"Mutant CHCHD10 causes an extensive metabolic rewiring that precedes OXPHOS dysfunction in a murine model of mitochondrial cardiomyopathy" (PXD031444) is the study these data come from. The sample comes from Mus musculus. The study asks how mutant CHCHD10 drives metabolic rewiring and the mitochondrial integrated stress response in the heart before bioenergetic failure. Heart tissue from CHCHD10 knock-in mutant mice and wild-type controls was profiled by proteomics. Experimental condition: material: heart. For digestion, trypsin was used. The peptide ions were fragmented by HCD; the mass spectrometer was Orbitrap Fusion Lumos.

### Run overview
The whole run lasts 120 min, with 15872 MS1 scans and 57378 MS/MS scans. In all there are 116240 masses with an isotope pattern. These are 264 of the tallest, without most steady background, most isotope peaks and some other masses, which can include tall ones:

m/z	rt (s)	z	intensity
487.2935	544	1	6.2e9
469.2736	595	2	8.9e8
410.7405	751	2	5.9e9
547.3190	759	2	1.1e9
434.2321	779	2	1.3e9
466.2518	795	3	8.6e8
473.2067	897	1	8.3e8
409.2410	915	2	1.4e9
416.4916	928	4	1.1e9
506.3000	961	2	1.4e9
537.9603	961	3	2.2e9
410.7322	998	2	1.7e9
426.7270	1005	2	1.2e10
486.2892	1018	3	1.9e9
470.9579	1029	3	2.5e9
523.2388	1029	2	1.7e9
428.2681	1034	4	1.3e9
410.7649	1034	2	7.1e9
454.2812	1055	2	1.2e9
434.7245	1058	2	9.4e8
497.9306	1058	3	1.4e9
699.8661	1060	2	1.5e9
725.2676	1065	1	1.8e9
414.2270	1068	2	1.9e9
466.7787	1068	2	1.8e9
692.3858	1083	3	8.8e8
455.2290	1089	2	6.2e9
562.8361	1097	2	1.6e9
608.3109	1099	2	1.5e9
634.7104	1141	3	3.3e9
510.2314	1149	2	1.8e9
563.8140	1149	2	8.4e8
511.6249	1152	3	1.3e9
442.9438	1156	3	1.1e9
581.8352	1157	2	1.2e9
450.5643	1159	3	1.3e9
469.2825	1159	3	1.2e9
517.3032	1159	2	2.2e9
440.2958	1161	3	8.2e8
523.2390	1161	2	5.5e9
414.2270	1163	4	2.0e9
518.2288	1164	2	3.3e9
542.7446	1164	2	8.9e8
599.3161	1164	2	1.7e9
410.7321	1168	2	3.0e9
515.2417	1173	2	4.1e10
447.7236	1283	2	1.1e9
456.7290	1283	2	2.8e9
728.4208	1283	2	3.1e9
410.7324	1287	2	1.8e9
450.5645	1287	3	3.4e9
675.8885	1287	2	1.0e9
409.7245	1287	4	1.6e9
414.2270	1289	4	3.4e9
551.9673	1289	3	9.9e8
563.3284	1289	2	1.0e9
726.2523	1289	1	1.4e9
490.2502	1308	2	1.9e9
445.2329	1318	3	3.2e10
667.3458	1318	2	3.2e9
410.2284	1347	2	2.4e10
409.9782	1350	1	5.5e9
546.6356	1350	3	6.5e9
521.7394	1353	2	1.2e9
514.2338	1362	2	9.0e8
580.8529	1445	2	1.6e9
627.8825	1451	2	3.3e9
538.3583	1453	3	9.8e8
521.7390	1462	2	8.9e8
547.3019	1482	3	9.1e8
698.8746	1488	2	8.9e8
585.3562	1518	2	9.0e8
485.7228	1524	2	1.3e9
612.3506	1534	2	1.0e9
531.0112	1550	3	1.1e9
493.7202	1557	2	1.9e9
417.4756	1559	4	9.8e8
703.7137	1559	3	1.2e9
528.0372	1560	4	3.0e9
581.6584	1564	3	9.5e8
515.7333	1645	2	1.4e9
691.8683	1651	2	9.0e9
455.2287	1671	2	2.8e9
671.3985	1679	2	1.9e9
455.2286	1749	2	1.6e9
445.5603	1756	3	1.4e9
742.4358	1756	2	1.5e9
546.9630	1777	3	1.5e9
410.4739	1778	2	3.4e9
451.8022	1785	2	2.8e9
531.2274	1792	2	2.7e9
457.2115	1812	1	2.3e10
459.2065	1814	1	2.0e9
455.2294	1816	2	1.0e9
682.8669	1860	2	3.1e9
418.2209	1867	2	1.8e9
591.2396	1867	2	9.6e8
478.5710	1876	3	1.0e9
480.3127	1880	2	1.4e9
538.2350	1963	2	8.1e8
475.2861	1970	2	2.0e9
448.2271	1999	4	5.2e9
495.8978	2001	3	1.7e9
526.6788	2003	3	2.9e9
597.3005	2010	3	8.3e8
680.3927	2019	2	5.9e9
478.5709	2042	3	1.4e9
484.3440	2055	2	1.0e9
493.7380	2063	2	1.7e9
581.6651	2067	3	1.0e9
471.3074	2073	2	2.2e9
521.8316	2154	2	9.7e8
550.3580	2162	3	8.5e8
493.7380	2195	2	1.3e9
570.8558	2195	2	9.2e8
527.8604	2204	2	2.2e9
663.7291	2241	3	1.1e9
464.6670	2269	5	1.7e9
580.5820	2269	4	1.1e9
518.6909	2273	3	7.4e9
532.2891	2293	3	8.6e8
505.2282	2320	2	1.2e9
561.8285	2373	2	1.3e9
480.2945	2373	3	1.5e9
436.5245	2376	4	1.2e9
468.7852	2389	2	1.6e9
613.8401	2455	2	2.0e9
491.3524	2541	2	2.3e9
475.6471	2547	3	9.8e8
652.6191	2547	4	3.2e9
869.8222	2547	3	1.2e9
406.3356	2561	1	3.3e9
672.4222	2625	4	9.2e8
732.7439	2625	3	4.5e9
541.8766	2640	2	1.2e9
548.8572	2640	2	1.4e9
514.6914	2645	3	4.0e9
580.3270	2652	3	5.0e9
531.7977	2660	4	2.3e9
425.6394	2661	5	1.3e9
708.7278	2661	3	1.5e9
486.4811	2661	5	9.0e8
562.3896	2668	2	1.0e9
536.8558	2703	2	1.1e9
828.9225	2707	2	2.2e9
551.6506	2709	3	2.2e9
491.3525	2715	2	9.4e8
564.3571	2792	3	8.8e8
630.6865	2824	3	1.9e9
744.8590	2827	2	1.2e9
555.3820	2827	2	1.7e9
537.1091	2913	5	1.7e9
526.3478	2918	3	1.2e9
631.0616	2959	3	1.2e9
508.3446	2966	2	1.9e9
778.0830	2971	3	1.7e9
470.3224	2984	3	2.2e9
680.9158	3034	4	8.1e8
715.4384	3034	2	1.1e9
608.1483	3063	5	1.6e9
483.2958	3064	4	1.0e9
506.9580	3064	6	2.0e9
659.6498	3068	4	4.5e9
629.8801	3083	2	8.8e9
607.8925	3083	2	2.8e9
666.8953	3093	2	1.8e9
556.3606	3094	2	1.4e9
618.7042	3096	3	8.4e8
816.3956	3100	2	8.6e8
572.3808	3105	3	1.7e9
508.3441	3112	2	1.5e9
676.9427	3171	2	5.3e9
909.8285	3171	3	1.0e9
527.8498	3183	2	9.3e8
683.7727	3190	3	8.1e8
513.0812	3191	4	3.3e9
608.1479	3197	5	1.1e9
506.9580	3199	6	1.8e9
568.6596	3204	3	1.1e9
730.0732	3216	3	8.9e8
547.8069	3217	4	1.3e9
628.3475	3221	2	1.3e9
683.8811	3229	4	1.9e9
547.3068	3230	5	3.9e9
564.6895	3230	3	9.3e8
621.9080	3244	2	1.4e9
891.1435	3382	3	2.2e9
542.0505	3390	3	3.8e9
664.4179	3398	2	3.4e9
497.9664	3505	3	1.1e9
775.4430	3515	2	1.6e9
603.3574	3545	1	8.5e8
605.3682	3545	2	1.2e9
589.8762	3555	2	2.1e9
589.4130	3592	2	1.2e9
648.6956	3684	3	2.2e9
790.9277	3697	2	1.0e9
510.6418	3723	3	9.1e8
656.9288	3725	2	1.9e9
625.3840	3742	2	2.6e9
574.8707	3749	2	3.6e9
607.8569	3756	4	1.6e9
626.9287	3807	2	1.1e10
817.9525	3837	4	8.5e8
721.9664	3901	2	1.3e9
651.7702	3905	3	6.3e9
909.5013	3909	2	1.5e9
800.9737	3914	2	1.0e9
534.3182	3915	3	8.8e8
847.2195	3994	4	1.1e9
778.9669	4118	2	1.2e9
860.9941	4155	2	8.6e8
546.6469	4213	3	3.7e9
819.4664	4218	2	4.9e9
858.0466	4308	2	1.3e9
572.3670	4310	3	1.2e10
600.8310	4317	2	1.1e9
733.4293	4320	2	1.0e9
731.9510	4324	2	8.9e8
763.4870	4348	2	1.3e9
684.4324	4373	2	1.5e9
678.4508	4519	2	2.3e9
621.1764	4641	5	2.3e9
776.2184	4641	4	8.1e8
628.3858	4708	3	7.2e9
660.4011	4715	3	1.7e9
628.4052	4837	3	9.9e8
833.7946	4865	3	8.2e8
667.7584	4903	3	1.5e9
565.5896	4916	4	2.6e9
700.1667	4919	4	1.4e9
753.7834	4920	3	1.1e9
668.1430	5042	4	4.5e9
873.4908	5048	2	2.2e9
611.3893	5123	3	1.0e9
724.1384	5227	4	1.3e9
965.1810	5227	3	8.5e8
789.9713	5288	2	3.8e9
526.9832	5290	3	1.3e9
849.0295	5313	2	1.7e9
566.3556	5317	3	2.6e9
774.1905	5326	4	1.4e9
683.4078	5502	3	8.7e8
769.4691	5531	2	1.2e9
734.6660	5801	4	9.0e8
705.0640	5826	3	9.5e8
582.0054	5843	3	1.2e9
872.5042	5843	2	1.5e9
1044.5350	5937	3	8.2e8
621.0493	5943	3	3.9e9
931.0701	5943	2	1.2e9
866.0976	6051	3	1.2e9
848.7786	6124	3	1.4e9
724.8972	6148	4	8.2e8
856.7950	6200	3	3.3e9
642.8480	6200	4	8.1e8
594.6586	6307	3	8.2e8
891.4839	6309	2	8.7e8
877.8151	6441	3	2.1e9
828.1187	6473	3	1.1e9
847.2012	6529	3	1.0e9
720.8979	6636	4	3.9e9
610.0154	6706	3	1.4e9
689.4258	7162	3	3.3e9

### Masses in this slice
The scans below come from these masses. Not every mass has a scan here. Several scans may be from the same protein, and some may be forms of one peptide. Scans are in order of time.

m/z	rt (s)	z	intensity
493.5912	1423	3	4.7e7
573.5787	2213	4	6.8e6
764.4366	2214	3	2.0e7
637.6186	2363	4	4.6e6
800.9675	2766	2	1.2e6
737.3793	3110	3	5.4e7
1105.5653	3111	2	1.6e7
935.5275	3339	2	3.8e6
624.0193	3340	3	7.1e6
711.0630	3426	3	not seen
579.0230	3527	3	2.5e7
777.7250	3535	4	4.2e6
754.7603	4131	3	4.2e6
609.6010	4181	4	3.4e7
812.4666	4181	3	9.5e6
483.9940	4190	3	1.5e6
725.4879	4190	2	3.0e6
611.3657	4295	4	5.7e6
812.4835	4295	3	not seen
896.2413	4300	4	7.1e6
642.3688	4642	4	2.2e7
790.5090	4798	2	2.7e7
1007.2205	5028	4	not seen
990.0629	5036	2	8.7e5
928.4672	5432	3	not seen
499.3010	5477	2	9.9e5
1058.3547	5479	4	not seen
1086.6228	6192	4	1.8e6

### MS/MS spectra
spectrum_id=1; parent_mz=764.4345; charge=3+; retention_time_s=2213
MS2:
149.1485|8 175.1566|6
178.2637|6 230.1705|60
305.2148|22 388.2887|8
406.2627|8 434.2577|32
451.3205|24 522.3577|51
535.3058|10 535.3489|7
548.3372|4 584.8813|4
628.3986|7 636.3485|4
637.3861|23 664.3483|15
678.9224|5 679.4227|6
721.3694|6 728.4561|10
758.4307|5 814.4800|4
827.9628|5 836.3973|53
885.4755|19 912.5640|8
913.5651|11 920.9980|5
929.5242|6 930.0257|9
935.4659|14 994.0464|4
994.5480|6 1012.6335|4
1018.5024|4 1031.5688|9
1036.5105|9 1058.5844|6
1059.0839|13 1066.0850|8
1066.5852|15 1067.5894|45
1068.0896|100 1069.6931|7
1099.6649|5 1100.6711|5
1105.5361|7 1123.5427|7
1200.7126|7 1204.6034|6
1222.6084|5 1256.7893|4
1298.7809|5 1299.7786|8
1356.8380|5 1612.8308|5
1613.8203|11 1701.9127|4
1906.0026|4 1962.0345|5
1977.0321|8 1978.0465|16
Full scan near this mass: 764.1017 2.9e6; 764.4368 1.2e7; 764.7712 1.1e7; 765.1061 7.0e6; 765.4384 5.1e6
Rank 1: (tmtpro)-ETEGDVTSVK(tmtpro)DAK(tmtpro)
Confidence: firm
Ions assigned: 451.3205 y1, 522.3577 y2, 637.3861 y3, 1069.6931 y4, 535.3489 y4++, 584.8813 y5++, 628.3986 y6++, 1356.8380 y7, 678.9224 y7++, 728.4561 y8++, 814.4800 y10++, 929.5242 y12++, 434.2577 b1, 535.3058 b2, 664.3483 b3, 721.3694 b4, 836.3973 b5, 935.4659 b6, 1036.5105 b7, 1123.5427 b8, 1222.6084 b9, 827.9628 b10++, 885.4755 b11++, 920.9980 b12++, 1018.5024 b7-H2O, 1105.5361 b8-H2O, 1204.6034 b9-H2O, 406.2627 a1, 636.3485 a3, 758.4307 prec-H2O+++, 548.3372 K(tmtpro)D internal, 305.2148 cleaved tag, 679.4227 y7++ isotope, 930.0257 y12++ isotope

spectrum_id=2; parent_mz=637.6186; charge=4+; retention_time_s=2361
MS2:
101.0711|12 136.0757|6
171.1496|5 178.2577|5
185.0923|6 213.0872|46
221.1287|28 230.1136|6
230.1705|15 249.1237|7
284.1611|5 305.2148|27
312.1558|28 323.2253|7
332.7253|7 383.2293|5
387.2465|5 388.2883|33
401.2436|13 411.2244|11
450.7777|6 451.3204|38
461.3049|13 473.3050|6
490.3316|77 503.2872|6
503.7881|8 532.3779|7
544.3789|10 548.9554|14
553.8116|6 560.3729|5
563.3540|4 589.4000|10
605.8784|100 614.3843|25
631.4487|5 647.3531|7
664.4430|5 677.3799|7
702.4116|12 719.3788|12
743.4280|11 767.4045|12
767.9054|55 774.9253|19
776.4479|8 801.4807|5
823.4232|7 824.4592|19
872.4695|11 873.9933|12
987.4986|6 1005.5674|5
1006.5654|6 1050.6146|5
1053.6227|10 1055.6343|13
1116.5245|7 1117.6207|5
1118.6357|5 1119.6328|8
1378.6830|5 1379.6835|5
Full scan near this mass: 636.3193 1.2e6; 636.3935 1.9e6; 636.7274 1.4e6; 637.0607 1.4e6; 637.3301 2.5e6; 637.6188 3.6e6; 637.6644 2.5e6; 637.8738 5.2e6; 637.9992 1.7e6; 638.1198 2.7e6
Rank 1: GK(tmtpro)PDVVVK(tmtpro)EDEEYK(tmtpro)
Confidence: firm
Ions assigned: 451.3204 y1, 614.3843 y2, 743.4280 y3, 872.4695 y4, 987.4986 y5, 774.9253 y7++, 824.4592 y8++, 873.9933 y9++, 490.3316 b2, 702.4116 b4, 801.4807 b5, 401.2436 b5++, 450.7777 b6++, 473.3050 b2-NH3, 312.1558 PDV internal, 411.2244 PDVV internal, 631.4487 VVK(tmtpro) internal, 677.3799 K(tmtpro)ED internal, 776.4479 VK(tmtpro)ED internal, 136.0757 imm(Y), 305.2148 cleaved tag

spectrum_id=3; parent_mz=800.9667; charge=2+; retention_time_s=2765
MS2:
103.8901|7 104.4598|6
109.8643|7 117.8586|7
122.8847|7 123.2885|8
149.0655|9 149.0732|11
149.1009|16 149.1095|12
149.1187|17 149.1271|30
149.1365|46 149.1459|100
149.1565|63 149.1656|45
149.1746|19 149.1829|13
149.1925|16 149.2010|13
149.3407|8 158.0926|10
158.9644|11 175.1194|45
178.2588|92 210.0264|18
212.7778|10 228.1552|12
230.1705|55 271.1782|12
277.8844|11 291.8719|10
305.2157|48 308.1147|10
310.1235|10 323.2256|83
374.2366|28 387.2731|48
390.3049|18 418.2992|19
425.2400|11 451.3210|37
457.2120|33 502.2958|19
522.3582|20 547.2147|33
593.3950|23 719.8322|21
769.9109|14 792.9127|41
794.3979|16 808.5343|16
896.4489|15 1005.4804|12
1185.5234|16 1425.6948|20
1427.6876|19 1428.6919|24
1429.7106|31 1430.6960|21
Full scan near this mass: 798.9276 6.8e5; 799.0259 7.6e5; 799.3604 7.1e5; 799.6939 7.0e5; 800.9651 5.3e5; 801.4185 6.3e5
Rank 1: not identified

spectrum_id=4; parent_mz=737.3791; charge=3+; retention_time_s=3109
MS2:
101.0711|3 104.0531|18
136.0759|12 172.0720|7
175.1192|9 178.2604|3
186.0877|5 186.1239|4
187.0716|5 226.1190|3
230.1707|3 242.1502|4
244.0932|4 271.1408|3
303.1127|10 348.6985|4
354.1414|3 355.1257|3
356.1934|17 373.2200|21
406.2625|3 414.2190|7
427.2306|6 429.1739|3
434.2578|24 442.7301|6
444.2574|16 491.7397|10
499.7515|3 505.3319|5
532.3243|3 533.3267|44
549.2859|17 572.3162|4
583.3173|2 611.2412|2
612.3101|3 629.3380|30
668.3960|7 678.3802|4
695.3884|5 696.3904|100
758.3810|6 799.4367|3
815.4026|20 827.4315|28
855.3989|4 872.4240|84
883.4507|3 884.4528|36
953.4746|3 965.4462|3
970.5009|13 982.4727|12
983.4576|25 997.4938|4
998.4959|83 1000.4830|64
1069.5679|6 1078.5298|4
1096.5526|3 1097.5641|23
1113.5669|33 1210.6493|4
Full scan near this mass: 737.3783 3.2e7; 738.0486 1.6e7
Rank 1: (tmtpro)-EVYMGNVIQGGEGQAPTR
Confidence: firm
Ions assigned: 175.1192 y1, 373.2200 y3, 444.2574 y4, 572.3162 y5, 629.3380 y6, 758.3810 y7, 815.4026 y8, 872.4240 y9, 1000.4830 y10, 1113.5669 y11, 434.2578 b1, 533.3267 b2, 696.3904 b3, 827.4315 b4, 884.4528 b5, 998.4959 b6, 1097.5641 b7, 1210.6493 b8, 356.1934 y3-NH3, 427.2306 y4-NH3, 612.3101 y6-NH3, 855.3989 y9-NH3, 982.4727 y10-H2O, 983.4576 y10-NH3, 491.7397 y10-H2O++, 678.3802 b3-H2O, 406.2625 a1, 505.3319 a2, 668.3960 a3, 799.4367 a4, 970.5009 a6, 1069.5679 a7, 172.0720 GN internal, 186.0877 QG internal, 187.0716 GE internal, 242.1502 IQ internal, 244.0932 GGE internal, 271.1408 GNV internal, 303.1127 MGN internal, 101.0711 imm(Q), 104.0531 imm(M), 136.0759 imm(Y)

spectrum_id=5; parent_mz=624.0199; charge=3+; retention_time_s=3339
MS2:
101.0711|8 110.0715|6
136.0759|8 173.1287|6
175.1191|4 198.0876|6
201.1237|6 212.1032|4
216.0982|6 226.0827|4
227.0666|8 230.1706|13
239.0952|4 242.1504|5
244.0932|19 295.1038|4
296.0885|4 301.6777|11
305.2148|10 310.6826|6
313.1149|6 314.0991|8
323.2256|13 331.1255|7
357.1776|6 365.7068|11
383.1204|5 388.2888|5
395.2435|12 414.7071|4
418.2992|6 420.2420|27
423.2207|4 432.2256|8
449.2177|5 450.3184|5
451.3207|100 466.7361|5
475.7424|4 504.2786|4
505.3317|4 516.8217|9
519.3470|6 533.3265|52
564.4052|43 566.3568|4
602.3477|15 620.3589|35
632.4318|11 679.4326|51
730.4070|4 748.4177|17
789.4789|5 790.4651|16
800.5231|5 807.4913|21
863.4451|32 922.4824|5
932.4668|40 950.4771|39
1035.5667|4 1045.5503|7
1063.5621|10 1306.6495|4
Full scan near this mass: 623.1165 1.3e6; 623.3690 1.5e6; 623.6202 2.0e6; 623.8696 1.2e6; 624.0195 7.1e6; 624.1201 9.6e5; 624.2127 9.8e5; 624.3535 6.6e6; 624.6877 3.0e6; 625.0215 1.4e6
Rank 1: (tmtpro)-DISQDSLQDIK(tmtpro)
Confidence: firm
Ions assigned: 451.3207 y1, 564.4052 y2, 679.4326 y3, 807.4913 y4, 420.2420 b1, 533.3265 b2, 620.3589 b3, 748.4177 b4, 863.4451 b5, 950.4771 b6, 1063.5621 b7, 1306.6495 b9, 789.4789 y4-H2O, 790.4651 y4-NH3, 395.2435 y4-H2O++, 602.3477 b3-H2O, 730.4070 b4-H2O, 932.4668 b6-H2O, 1045.5503 b7-H2O, 505.3317 a2, 922.4824 a6, 1035.5667 a7, 173.1287 IS-CO internal, 198.0876 SQ-H2O internal, 201.1237 IS internal, 216.0982 SQ internal, 242.1504 LQ internal, 244.0932 QD internal, 313.1149 SQD-H2O internal, 331.1255 SQD internal, 357.1776 LQD internal, 101.0711 imm(Q), 305.2148 cleaved tag

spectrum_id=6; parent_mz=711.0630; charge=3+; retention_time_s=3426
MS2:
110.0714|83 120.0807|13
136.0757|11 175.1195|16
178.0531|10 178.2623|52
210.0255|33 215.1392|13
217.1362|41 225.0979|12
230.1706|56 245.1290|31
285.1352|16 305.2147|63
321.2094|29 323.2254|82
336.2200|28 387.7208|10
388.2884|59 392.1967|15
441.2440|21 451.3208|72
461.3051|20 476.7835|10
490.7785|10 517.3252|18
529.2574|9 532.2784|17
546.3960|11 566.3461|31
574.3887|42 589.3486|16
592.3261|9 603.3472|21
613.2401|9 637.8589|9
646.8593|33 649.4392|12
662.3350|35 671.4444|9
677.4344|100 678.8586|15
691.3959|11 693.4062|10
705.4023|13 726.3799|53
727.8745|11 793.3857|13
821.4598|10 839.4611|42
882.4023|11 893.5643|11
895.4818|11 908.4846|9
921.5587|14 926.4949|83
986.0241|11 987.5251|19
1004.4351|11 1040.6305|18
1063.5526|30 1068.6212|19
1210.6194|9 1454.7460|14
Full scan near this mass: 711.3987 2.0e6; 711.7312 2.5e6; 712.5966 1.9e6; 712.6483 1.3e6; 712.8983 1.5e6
Rank 1: MIK(tmtpro)PFFHSLC(cam)DK(tmtpro)
Confidence: firm
Ions assigned: 451.3208 y1, 566.3461 y2, 726.3799 y3, 839.4611 y4, 926.4949 y5, 1063.5526 y6, 532.2784 y6++, 1210.6194 y7, 1454.7460 y9, 727.8745 y9++, 245.1290 b2, 677.4344 b3, 921.5587 b5, 1068.6212 b6, 603.3472 b7++, 646.8593 b8++, 821.4598 y4-H2O, 908.4846 y5-H2O, 637.8589 b8-H2O++, 217.1362 a2, 649.4392 a3, 893.5643 a5, 1040.6305 a6, 225.0979 HS internal, 285.1352 FH internal, 392.1967 PFF internal, 529.2574 PFFH internal, 546.3960 IK(tmtpro) internal, 110.0714 imm(H), 120.0807 imm(F), 305.2147 cleaved tag

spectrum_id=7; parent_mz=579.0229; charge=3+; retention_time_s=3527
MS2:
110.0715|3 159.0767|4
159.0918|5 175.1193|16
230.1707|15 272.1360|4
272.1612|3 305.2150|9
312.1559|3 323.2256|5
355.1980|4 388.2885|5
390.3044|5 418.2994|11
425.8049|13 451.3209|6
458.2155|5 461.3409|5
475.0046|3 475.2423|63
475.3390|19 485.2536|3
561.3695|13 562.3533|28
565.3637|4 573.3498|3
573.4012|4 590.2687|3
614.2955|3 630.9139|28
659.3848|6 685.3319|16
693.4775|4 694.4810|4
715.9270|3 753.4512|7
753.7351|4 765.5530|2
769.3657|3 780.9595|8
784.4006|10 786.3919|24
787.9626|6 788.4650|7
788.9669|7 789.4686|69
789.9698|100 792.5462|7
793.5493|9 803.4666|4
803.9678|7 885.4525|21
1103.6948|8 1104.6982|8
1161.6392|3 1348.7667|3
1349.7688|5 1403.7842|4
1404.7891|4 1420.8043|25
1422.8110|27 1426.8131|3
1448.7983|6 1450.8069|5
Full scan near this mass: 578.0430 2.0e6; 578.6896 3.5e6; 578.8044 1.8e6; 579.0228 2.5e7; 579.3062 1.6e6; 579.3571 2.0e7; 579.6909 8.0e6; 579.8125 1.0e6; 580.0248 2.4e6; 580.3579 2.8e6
Rank 1: (tmtpro)-IK(tmtpro)VPVDWNR
Confidence: firm
Ions assigned: 175.1193 y1, 475.2423 y3, 590.2687 y4, 786.3919 y6, 885.4525 y7, 659.3848 y8++, 418.2994 b1, 425.8049 b2++, 475.3390 b3++, 573.4012 b5++, 630.9139 b6++, 272.1360 y2-NH3, 458.2155 y3-NH3, 769.3657 y6-NH3, 390.3044 a1, 573.3498 prec-NH3+++, 312.1559 PVD internal, 159.0918 imm(W), 305.2150 cleaved tag

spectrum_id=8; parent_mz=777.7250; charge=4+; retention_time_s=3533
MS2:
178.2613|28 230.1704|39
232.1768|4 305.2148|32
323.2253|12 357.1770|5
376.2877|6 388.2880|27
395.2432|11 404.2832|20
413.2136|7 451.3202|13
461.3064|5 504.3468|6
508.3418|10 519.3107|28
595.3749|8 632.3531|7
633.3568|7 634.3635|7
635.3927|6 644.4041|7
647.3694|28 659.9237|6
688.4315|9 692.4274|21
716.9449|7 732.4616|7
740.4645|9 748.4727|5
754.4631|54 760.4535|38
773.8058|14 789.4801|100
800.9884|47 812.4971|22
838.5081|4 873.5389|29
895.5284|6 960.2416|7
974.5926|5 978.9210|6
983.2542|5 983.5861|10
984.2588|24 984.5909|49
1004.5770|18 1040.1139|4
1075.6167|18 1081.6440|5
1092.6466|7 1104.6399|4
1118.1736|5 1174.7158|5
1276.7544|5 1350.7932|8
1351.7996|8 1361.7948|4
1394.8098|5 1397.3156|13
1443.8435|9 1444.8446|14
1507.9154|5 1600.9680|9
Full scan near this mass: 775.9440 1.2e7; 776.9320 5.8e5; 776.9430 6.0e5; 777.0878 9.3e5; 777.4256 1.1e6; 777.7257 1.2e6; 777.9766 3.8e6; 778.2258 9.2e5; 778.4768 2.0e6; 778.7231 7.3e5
Rank 1: (tmtpro)-VDQIIMAK(tmtpro)PAGGPK(tmtpro)PPSGK(tmtpro)
Confidence: firm
Ions assigned: 451.3202 y1, 508.3418 y2, 595.3749 y3, 692.4274 y4, 789.4801 y5, 395.2432 y5++, 659.9237 y7++, 688.4315 y8++, 716.9449 y9++, 1600.9680 y11, 800.9884 y11++, 1118.1736 y14++, 1174.7158 y15++, 404.2832 b1, 519.3107 b2, 647.3694 b3, 760.4535 b4, 873.5389 b5, 1004.5770 b6, 1075.6167 b7, 1507.9154 b8, 754.4631 b8++, 838.5081 b10++, 895.5284 b12++, 773.8058 b14+++, 376.2877 a1, 732.4616 a4, 357.1770 DQI internal, 504.3468 AK(tmtpro) internal, 644.4041 GGPK(tmtpro) internal, 748.4727 IMAK(tmtpro) internal, 812.4971 PAGGPK(tmtpro) internal, 305.2148 cleaved tag

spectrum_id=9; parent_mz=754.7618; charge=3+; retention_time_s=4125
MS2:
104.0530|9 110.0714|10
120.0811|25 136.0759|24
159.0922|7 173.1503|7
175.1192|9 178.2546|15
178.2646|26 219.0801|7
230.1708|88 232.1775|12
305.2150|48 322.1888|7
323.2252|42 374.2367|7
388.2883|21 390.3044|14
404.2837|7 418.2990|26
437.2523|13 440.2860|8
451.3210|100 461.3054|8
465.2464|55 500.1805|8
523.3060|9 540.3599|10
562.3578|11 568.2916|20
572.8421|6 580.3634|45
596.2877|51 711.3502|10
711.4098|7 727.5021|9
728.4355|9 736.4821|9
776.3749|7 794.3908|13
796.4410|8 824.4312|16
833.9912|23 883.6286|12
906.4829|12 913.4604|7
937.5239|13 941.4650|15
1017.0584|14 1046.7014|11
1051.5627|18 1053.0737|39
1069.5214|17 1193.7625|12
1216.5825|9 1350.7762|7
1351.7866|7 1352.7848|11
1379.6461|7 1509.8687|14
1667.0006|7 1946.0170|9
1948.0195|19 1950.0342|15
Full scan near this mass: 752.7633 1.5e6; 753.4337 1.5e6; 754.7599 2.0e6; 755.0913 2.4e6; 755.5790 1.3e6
Rank 1: (tmtpro)-C(cam)MPTFQFYK(tmtpro)K(tmtpro)
Confidence: firm
Ions assigned: 451.3210 y1, 883.6286 y2, 1046.7014 y3, 1193.7625 y4, 1667.0006 y8, 833.9912 y8++, 465.2464 b1, 596.2877 b2, 794.3908 b4, 941.4650 b5, 1069.5214 b6, 1216.5825 b7, 1379.6461 b8, 906.4829 b9++, 776.3749 b4-H2O, 437.2523 a1, 568.2916 a2, 913.4604 a5, 104.0530 imm(M), 120.0811 imm(F), 136.0759 imm(Y), 305.2150 cleaved tag

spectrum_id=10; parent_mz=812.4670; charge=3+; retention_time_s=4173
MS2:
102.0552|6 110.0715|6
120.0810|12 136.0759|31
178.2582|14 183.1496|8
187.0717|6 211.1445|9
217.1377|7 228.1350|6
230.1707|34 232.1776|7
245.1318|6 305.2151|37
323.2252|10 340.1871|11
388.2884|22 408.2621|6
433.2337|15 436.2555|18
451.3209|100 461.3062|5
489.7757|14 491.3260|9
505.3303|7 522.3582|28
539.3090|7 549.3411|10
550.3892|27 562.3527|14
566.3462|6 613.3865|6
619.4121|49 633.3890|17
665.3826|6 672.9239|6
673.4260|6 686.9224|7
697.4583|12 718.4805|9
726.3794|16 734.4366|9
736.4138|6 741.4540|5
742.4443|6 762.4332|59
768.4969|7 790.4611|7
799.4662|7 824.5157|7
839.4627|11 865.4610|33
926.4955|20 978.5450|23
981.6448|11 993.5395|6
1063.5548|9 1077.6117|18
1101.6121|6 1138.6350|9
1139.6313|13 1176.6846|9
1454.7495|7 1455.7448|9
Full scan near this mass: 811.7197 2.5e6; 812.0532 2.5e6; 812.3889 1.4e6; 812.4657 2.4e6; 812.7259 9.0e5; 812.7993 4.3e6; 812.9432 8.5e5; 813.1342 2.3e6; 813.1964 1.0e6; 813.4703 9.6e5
Compared with scan 6, the neutral mass is about 304.21 Da heavier. The peaks in common include scan 6's y1, y2, y3, y4, y5, y6 and y9. Moved by the same mass: that scan's b2 to 549.3411, b3 to 981.6448.
Rank 1: (tmtpro)-MIK(tmtpro)PFFHSLC(cam)DK(tmtpro)
Confidence: firm
Ions assigned: 451.3209 y1, 566.3462 y2, 726.3794 y3, 839.4627 y4, 926.4955 y5, 1063.5548 y6, 1454.7495 y9, 436.2555 b1, 549.3411 b2, 981.6448 b3, 491.3260 b3++, 613.3865 b5++, 686.9224 b6++, 408.2621 a1, 110.0715 imm(H), 120.0810 imm(F), 305.2151 cleaved tag, 1455.7448 y9 isotope
Apparently also in the isolation window: (tmtpro)-ATSTAELVVQGEEVVPAK(tmtpro) (3+), giving 522.3582 y2, 619.4121 y3, 665.3826 b4, 718.4805 y4, 736.4138 b5, 865.4610 b6, 978.5450 b7, 1077.6117 b8, 1176.6846 b9

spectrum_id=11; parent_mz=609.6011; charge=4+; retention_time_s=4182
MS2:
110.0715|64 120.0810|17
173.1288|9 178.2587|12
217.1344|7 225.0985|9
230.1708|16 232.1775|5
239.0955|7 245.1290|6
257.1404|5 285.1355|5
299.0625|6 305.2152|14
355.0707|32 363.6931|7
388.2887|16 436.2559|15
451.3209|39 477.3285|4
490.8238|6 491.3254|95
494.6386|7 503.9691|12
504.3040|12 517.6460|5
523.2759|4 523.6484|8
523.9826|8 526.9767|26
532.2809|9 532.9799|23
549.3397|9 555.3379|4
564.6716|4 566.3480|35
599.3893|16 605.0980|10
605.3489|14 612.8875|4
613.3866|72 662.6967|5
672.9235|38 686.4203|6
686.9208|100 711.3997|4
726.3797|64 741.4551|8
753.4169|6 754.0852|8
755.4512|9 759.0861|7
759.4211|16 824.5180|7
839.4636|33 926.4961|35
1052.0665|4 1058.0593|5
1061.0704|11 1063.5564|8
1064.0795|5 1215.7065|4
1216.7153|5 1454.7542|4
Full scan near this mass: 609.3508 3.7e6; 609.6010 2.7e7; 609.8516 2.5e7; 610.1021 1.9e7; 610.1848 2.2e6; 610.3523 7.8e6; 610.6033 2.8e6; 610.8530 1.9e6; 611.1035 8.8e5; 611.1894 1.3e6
Same neutral mass as scan 10, in a different charge state and at about the same time. Shared peaks include that scan's b6++, y1, y2, y3, y4, y5, y6 and y9.
Rank 1: (tmtpro)-MIK(tmtpro)PFFHSLC(cam)DK(tmtpro)
Confidence: firm
Ions assigned: 451.3209 y1, 566.3480 y2, 726.3797 y3, 363.6931 y3++, 839.4636 y4, 926.4961 y5, 1063.5564 y6, 532.2809 y6++, 1454.7542 y9, 436.2559 b1, 549.3397 b2, 491.3254 b3++, 613.3866 b5++, 686.9208 b6++, 755.4512 b7++, 503.9691 b7+++, 532.9799 b8+++, 523.2759 y6-H2O++, 605.0980 prec-H2O++++, 605.3489 prec-NH3++++, 217.1344 PF-CO internal, 225.0985 HS internal, 245.1290 PF internal, 257.1404 FH-CO internal, 285.1355 FH internal, 110.0715 imm(H), 120.0810 imm(F), 305.2152 cleaved tag, 504.3040 b7+++ isotope

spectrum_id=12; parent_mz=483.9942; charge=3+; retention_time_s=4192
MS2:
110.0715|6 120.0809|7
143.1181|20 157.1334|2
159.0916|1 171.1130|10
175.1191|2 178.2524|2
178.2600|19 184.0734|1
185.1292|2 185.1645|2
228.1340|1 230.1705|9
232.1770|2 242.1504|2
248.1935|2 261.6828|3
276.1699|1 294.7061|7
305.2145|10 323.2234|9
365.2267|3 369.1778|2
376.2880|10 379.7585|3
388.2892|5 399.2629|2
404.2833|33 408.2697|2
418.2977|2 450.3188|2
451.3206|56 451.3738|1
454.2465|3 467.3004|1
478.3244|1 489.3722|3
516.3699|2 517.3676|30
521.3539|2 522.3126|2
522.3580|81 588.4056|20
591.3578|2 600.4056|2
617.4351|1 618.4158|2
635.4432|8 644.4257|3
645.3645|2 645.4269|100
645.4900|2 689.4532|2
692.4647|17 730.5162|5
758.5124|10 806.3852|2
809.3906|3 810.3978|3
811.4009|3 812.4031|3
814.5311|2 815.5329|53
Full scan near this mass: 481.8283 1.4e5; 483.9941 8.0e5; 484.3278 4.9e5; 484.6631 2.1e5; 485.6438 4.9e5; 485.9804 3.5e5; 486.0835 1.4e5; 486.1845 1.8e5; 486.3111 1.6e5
Rank 1: (tmtpro)-VIAGIGLAK(tmtpro)
Confidence: firm
Ions assigned: 451.3206 y1, 522.3580 y2, 261.6828 y2++, 635.4432 y3, 692.4647 y4, 404.2833 b1, 517.3676 b2, 588.4056 b3, 645.4269 b4, 758.5124 b5, 815.5329 b6, 617.4351 y3-H2O, 618.4158 y3-NH3, 376.2880 a1, 489.3722 a2, 730.5162 a5, 143.1181 GI-CO internal, 157.1334 IA-CO internal, 171.1130 GI internal, 185.1292 IA internal, 228.1340 GIG internal, 242.1504 IAG internal, 305.2145 cleaved tag

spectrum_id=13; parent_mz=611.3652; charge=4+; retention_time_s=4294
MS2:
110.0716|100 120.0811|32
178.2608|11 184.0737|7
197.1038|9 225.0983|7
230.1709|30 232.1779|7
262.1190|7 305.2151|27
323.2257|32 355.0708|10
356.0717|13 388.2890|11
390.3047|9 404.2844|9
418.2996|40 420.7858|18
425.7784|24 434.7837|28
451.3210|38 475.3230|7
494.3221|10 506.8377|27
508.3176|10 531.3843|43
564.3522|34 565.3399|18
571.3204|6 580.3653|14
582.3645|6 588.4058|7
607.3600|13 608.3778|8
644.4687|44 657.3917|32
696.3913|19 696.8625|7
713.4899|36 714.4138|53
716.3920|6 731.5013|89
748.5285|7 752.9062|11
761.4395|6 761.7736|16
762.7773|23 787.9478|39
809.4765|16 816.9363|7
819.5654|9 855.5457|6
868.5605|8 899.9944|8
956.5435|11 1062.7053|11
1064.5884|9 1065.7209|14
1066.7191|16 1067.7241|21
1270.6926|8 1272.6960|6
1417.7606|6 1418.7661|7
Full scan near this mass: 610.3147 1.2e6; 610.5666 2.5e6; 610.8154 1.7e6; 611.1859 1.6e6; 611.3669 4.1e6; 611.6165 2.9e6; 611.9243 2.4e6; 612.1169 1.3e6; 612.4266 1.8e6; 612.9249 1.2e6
Rank 1: (tmtpro)-ILLSHFNWDK(tmtpro)EK(tmtpro)
Confidence: firm
Ions assigned: 451.3210 y1, 580.3653 y2, 506.8377 y3++, 564.3522 y4++, 657.3917 y5++, 714.4138 y6++, 787.9478 y7++, 571.3204 y8+++, 899.9944 y9++, 956.5435 y10++, 418.2996 b1, 531.3843 b2, 644.4687 b3, 731.5013 b4, 868.5605 b5, 434.7837 b5++, 508.3176 b6++, 565.3399 b7++, 713.4899 b4-H2O, 425.7784 b5-H2O++, 390.3047 a1, 197.1038 SH-CO internal, 225.0983 SH internal, 262.1190 FN internal, 110.0716 imm(H), 120.0811 imm(F), 305.2151 cleaved tag

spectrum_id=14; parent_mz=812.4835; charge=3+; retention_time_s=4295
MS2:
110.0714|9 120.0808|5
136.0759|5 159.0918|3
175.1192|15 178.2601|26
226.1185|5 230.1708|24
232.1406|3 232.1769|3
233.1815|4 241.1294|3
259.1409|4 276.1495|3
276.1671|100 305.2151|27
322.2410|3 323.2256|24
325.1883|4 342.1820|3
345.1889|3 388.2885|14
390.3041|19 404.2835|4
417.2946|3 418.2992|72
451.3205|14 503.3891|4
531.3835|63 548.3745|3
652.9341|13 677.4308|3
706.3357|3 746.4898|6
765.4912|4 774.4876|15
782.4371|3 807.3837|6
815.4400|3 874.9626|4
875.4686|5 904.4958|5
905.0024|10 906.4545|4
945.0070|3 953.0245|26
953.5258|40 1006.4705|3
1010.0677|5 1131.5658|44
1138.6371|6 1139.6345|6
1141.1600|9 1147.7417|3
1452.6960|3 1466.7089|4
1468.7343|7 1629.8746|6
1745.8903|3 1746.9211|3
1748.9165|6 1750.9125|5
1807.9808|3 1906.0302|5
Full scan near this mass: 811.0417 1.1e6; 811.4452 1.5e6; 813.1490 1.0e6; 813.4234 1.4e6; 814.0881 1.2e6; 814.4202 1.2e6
Rank 1: (tmtpro)-LLPPFK(tmtpro)PQVTSEVDTR
Confidence: good
Ions assigned: 175.1192 y1, 276.1671 y2, 706.3357 y6, 807.3837 y7, 906.4545 y8, 1131.5658 y10, 782.4371 y11++, 1807.9808 y13, 904.4958 y13++, 953.0245 y14++, 418.2992 b1, 531.3835 b2, 652.9341 b6++, 765.4912 b8++, 259.1409 y2-NH3, 390.3041 a1, 503.3891 a2, 226.1185 PQ internal, 325.1883 PQV internal, 342.1820 PPF internal, 677.4308 PFK(tmtpro) internal, 774.4876 PPFK(tmtpro) internal, 120.0808 imm(F), 305.2151 cleaved tag, 905.0024 y13++ isotope, 953.5258 y14++ isotope

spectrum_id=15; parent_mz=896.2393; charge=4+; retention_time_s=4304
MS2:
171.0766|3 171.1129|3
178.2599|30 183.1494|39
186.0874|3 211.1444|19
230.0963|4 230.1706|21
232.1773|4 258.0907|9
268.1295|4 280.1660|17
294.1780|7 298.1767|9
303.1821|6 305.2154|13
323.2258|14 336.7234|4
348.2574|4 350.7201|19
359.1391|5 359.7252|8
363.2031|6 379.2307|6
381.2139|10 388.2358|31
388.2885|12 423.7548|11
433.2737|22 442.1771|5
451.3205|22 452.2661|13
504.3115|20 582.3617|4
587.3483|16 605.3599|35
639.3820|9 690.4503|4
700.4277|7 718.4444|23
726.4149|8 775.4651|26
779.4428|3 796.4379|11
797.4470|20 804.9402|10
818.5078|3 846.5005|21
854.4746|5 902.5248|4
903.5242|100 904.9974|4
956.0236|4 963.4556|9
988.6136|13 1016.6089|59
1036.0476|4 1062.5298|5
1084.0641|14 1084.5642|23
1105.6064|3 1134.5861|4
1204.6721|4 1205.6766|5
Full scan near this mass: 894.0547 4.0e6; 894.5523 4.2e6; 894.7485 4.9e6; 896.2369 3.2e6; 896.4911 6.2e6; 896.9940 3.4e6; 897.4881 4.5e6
Rank 1: (tmtpro)-QATLGAGLPISTP(ox)C(cam)TTVNK(tmtpro)VC(triox)ASGMK(tmtpro)
Confidence: speculative
Other possibilities: (tmtpro)-QATLGAGLP(ox)ISTPC(cam)TTVNK(tmtpro)VC(triox)ASGMK(tmtpro) (speculative)
Ions assigned, taking the likeliest candidate: 451.3205 y1, 582.3617 y2, 639.3820 y3, 726.4149 y4, 797.4470 y5, 1084.5642 y14++, 433.2737 b1, 504.3115 b2, 605.3599 b3, 718.4444 b4, 775.4651 b5, 846.5005 b6, 903.5242 b7, 1016.6089 b8, 779.4428 y5-H2O, 587.3483 b3-H2O, 700.4277 b4-H2O, 690.4503 a4, 818.5078 a6, 988.6136 a8, 171.1129 LG internal, 183.1494 LP-CO internal, 186.0874 GAG internal, 211.1444 LP internal, 280.1660 PIS-H2O internal, 298.1767 PIS internal, 305.2154 cleaved tag

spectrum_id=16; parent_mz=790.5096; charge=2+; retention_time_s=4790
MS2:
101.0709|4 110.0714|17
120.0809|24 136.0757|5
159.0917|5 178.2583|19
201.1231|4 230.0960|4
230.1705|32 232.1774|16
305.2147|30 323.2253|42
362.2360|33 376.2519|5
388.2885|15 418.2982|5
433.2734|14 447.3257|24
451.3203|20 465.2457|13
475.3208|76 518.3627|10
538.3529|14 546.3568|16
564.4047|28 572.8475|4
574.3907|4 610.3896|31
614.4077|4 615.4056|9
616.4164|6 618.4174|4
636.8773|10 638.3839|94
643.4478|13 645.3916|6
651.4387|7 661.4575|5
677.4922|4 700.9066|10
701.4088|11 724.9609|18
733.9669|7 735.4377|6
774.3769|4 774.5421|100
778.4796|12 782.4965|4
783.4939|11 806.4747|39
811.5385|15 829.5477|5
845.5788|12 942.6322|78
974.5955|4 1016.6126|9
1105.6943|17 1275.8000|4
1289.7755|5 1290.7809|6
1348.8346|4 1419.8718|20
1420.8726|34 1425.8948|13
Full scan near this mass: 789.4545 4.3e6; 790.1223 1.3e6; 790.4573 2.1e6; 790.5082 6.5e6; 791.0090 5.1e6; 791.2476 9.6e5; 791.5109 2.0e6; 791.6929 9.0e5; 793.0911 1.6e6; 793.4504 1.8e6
Rank 1: (tmtpro)-GIWELLLK(tmtpro)
Confidence: good
Ions assigned: 451.3203 y1, 564.4047 y2, 677.4922 y3, 1105.6943 y6, 362.2360 b1, 475.3208 b2, 1016.6126 b6, 447.3257 a2, 159.0917 imm(W), 305.2147 cleaved tag

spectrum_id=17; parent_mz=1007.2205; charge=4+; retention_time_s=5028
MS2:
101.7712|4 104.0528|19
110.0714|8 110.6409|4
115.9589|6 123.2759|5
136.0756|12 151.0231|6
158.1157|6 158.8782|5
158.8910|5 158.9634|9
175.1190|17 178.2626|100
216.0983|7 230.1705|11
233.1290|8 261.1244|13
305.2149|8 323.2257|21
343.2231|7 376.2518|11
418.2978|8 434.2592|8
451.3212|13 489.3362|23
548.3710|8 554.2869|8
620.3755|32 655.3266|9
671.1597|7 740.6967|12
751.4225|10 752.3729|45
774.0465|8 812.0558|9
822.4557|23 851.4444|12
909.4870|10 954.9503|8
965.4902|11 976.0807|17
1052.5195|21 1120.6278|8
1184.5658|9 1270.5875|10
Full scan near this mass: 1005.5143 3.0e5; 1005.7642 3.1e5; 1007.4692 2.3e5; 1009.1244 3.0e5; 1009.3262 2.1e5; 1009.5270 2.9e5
Rank 1: (tmtpro)-AIMMASQSLM(ox)C(cam)GHQDVMVAGGMESMSNVPYVMSR
Confidence: speculative
Other possibilities: (tmtpro)-AIMMASQSLMC(cam)GHQDVM(ox)VAGGMESMSNVPYVMSR (speculative); (tmtpro)-AIMMASQSLMC(cam)GHQDVMVAGGM(ox)ESMSNVPYVMSR (speculative)
Ions assigned, taking the likeliest candidate: 175.1190 y1, 655.3266 y5, 752.3729 y6, 851.4444 y7, 965.4902 y8, 1052.5195 y9, 1270.5875 y11, 376.2518 b1, 489.3362 b2, 620.3755 b3, 751.4225 b4, 822.4557 b5, 909.4870 b6, 216.0983 SQ internal, 261.1244 LM(ox) internal, 104.0528 imm(M), 110.0714 imm(H), 136.0756 imm(Y), 305.2149 cleaved tag

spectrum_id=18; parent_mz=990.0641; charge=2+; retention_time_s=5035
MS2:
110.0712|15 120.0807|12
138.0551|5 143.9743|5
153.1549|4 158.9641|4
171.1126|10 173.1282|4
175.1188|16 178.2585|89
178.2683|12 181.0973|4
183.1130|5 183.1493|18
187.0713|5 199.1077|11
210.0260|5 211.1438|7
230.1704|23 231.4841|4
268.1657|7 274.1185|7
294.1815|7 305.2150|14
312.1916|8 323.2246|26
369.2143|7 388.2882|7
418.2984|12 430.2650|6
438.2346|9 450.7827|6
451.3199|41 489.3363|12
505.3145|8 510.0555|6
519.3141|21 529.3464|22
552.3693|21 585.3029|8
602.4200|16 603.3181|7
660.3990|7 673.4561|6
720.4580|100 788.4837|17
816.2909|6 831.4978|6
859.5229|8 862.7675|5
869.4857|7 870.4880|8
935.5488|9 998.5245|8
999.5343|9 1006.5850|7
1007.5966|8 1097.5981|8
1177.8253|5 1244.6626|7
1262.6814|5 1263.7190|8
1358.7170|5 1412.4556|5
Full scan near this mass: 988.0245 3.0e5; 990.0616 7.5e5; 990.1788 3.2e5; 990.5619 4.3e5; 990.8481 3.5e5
Rank 1: TPIGSFLGSLASQPATK(tmtpro)
Confidence: firm
Ions assigned: 451.3199 y1, 552.3693 y2, 720.4580 y4, 935.5488 y6, 1006.5850 y7, 1263.7190 y10, 199.1077 b2, 312.1916 b3, 369.2143 b4, 603.3181 b6, 831.4978 y5-NH3, 181.0973 b2-H2O, 294.1815 b3-H2O, 438.2346 b5-H2O, 585.3029 b6-H2O, 171.1126 a2, 268.1657 PIG internal, 120.0807 imm(F), 305.2150 cleaved tag, 1007.5966 y7 isotope

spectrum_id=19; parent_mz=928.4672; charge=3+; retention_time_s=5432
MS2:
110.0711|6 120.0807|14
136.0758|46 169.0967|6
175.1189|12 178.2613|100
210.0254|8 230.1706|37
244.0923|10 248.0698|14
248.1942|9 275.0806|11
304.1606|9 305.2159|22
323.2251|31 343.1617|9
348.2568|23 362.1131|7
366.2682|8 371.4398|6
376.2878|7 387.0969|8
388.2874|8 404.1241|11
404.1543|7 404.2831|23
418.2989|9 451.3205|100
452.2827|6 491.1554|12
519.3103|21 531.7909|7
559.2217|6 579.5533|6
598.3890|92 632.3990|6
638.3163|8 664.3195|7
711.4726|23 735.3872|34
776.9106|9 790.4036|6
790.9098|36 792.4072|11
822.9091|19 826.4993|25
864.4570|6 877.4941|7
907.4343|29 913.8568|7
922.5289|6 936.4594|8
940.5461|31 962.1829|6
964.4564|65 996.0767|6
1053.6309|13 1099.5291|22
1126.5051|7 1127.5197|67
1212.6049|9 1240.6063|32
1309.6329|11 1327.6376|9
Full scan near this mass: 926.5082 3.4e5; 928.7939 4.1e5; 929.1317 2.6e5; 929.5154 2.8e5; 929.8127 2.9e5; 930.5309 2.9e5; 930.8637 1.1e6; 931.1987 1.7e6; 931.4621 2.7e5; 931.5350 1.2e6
Rank 1: (tmtpro)-VDTDGN(deam)GYISC(cam)NELNDLFK(tmtpro)
Confidence: firm
Ions assigned: 451.3205 y1, 598.3890 y2, 711.4726 y3, 826.4993 y4, 940.5461 y5, 1053.6309 y6, 404.2831 b1, 519.3103 b2, 735.3872 b4, 792.4072 b5, 907.4343 b6, 964.4564 b7, 1127.5197 b8, 1240.6063 b9, 1327.6376 b10, 922.5289 y5-H2O, 1309.6329 b10-H2O, 376.2878 a1, 936.4594 a7, 1099.5291 a8, 1212.6049 a9, 244.0923 NE internal, 248.0698 SC(cam) internal, 275.0806 C(cam)N internal, 343.1617 LND internal, 362.1131 SC(cam)N internal, 404.1241 C(cam)NE internal, 491.1554 SC(cam)NE internal, 120.0807 imm(F), 136.0758 imm(Y), 305.2159 cleaved tag

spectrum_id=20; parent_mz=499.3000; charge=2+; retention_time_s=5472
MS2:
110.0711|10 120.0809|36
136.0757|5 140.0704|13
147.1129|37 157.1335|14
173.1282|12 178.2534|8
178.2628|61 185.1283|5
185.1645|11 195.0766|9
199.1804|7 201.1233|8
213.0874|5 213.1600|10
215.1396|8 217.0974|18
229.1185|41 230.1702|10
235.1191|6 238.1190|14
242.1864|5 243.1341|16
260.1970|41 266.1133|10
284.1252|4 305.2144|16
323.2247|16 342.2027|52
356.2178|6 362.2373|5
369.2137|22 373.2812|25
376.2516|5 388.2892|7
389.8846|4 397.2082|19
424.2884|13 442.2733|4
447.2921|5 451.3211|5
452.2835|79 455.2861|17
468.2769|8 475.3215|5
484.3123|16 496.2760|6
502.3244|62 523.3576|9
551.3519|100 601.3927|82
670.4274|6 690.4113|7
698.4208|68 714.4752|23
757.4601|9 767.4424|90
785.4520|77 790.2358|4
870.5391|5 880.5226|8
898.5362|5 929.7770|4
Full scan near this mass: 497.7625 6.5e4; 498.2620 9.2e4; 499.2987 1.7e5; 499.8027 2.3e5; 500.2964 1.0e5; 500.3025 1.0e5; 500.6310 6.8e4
Rank 1: none found

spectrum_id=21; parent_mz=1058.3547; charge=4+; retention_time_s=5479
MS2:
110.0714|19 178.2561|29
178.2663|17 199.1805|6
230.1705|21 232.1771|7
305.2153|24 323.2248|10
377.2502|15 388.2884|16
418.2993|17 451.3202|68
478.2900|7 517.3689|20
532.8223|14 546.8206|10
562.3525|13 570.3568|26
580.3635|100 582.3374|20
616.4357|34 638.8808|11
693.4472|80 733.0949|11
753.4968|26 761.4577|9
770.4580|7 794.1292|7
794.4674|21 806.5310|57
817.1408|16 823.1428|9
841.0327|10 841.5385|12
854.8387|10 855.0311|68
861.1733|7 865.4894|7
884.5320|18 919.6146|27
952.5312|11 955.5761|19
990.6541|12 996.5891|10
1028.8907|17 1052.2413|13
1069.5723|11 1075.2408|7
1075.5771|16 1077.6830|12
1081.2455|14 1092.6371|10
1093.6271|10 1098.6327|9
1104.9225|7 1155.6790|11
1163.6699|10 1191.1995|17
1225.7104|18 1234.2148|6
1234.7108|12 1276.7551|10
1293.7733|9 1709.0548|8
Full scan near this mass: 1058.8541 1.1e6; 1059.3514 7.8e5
Rank 1: (tmtpro)-IVVHMAHALK(tmtpro)PGEFGLASIC(cam)NGGGGASALLIEK(tmtpro)
Confidence: firm
Ions assigned: 451.3202 y1, 580.3635 y2, 693.4472 y3, 806.5310 y4, 919.6146 y5, 990.6541 y6, 1077.6830 y7, 418.2993 b1, 517.3689 b2, 616.4357 b3, 753.4968 b4, 377.2502 b4++, 884.5320 b5, 955.5761 b6, 478.2900 b6++, 1092.6371 b7, 546.8206 b7++, 1163.6699 b8, 582.3374 b8++, 1276.7551 b9, 638.8808 b9++, 1709.0548 b10, 855.0311 b10++, 570.3568 b10+++, 996.5891 b13++, 1098.6327 b15++, 770.4580 b16+++, 794.1292 b17+++, 1234.2148 b18++, 823.1428 b18+++, 562.3525 y2-H2O, 110.0714 imm(H), 305.2153 cleaved tag, 1234.7108 b18++ isotope

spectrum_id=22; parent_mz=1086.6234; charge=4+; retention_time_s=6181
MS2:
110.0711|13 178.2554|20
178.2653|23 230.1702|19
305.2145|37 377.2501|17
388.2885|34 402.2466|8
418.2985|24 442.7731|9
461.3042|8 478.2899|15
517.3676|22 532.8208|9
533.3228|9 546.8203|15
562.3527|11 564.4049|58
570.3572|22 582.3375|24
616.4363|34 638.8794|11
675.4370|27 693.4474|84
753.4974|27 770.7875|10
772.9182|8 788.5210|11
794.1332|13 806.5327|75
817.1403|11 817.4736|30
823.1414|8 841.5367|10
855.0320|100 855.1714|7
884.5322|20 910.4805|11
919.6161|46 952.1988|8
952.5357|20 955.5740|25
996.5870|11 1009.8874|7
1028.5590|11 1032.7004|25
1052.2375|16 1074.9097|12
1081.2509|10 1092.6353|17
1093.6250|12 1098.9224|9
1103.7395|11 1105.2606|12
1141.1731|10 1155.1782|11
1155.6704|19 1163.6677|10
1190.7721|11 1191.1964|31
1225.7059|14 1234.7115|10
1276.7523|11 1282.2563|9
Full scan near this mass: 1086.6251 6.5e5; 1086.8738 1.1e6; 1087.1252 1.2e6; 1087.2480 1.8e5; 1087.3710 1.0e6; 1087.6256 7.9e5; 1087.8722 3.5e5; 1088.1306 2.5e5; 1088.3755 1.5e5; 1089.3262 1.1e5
Compared with scan 21, this peptide measures about 113.07 Da heavier. Recurring here: that scan's b8++, b9, b9++, b10++, b10+++, b13++, b17+++ and b18+++. Moved by the same mass, divided by the ion's charge: that scan's b15++ to 1155.1782 (b16++ here), y1 to 564.4049 (y2 here), y2 to 693.4474 (y3 here), y3 to 806.5327 (y4 here), y4 to 919.6161 (y5 here).
Rank 1: (tmtpro)-IVVHMAHALK(tmtpro)PGEFGLASIC(cam)NGGGGASALLIEK(tmtpro)L
Confidence: firm
Ions assigned: 564.4049 y2, 693.4474 y3, 806.5327 y4, 919.6161 y5, 1032.7004 y6, 1103.7395 y7, 1190.7721 y8, 418.2985 b1, 517.3676 b2, 616.4363 b3, 753.4974 b4, 377.2501 b4++, 884.5322 b5, 442.7731 b5++, 955.5740 b6, 478.2899 b6++, 1092.6353 b7, 546.8203 b7++, 1163.6677 b8, 582.3375 b8++, 1276.7523 b9, 638.8794 b9++, 855.0320 b10++, 570.3572 b10+++, 996.5870 b13++, 1155.1782 b16++, 794.1332 b17+++, 823.1414 b18+++, 952.1988 b21+++, 675.4370 y3-H2O, 788.5210 y4-H2O, 1225.7059 b18-NH3++, 562.3527 EK(tmtpro) internal, 110.0711 imm(H), 305.2145 cleaved tag, 952.5357 b21+++ isotope, 1155.6704 b16++ isotope

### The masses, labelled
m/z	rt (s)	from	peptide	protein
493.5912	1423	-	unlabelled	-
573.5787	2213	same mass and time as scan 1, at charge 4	(tmtpro)-ETEGDVTSVK(tmtpro)DAK(tmtpro)	Cct8
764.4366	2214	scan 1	(tmtpro)-ETEGDVTSVK(tmtpro)DAK(tmtpro)	Cct8
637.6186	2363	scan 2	GK(tmtpro)PDVVVK(tmtpro)EDEEYK(tmtpro)	Acat1
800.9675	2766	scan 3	unlabelled	-
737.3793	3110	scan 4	(tmtpro)-EVYMGNVIQGGEGQAPTR	Acat1
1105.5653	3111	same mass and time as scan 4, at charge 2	(tmtpro)-EVYMGNVIQGGEGQAPTR	Acat1
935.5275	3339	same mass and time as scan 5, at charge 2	(tmtpro)-DISQDSLQDIK(tmtpro)	Arih1
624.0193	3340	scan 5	(tmtpro)-DISQDSLQDIK(tmtpro)	Arih1
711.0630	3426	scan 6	MIK(tmtpro)PFFHSLC(cam)DK(tmtpro)	Txn
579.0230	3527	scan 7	(tmtpro)-IK(tmtpro)VPVDWNR	Lcp1
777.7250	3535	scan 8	(tmtpro)-VDQIIMAK(tmtpro)PAGGPK(tmtpro)PPSGK(tmtpro)	Cct8
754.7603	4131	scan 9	(tmtpro)-C(cam)MPTFQFYK(tmtpro)K(tmtpro)	Txn
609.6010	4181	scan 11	(tmtpro)-MIK(tmtpro)PFFHSLC(cam)DK(tmtpro)	Txn
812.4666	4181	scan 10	(tmtpro)-MIK(tmtpro)PFFHSLC(cam)DK(tmtpro)	Txn
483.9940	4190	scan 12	(tmtpro)-VIAGIGLAK(tmtpro)	Nedd4
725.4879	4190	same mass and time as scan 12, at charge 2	(tmtpro)-VIAGIGLAK(tmtpro)	Nedd4
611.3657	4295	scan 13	(tmtpro)-ILLSHFNWDK(tmtpro)EK(tmtpro)	Arih1
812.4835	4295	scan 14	(tmtpro)-LLPPFK(tmtpro)PQVTSEVDTR	Akt2
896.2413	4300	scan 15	(tmtpro)-QATLGAGLPISTP(ox)C(cam)TTVNK(tmtpro)VC(triox)ASGMK(tmtpro) (only a guess)	Acat1, if the peptide is right
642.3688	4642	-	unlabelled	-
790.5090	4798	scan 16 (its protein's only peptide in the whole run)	(tmtpro)-GIWELLLK(tmtpro)	Abca7 (or a close relative) (rests on one peptide)
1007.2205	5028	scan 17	(tmtpro)-AIMMASQSLM(ox)C(cam)GHQDVMVAGGMESMSNVPYVMSR (site uncertain)	Acat1
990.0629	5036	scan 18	TPIGSFLGSLASQPATK(tmtpro)	Acat1
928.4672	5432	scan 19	(tmtpro)-VDTDGN(deam)GYISC(cam)NELNDLFK(tmtpro)	Lcp1
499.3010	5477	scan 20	unlabelled	-
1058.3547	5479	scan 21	(tmtpro)-IVVHMAHALK(tmtpro)PGEFGLASIC(cam)NGGGGASALLIEK(tmtpro)	Acat1
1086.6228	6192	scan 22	(tmtpro)-IVVHMAHALK(tmtpro)PGEFGLASIC(cam)NGGGGASALLIEK(tmtpro)L	Acat1

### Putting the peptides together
- Scans 1 and 8: 2 peptides of T-complex protein 1 subunit theta (Cct8, P42932). These scans cover residues 226-238 and 521-539 of its 548 residues.
- Scans 2, 4, 17, 18, 21 and 22: 6 peptides of Acetyl-CoA acetyltransferase, mitochondrial (Acat1, Q8QZT1). These scans cover residues 47-63, 85-102, 129-162, 241-254 and 391-424 of its 424 residues. Scan 15 may belong here too.
- Scans 5 and 13: 2 peptides of E3 ubiquitin-protein ligase ARIH1 (Arih1, Q9Z1K5). These scans cover residues 131-142 and 510-520 of its 555 residues.
- Scans 6, 9, 10 and 11: 2 peptides of Thioredoxin (Txn, P10639). These scans cover residues 37-48 and 73-82 of its 105 residues.
- Scans 7 and 19: 2 peptides of Plastin-2 (Lcp1, Q61233). These scans cover residues 21-39 and 433-441 of its 627 residues.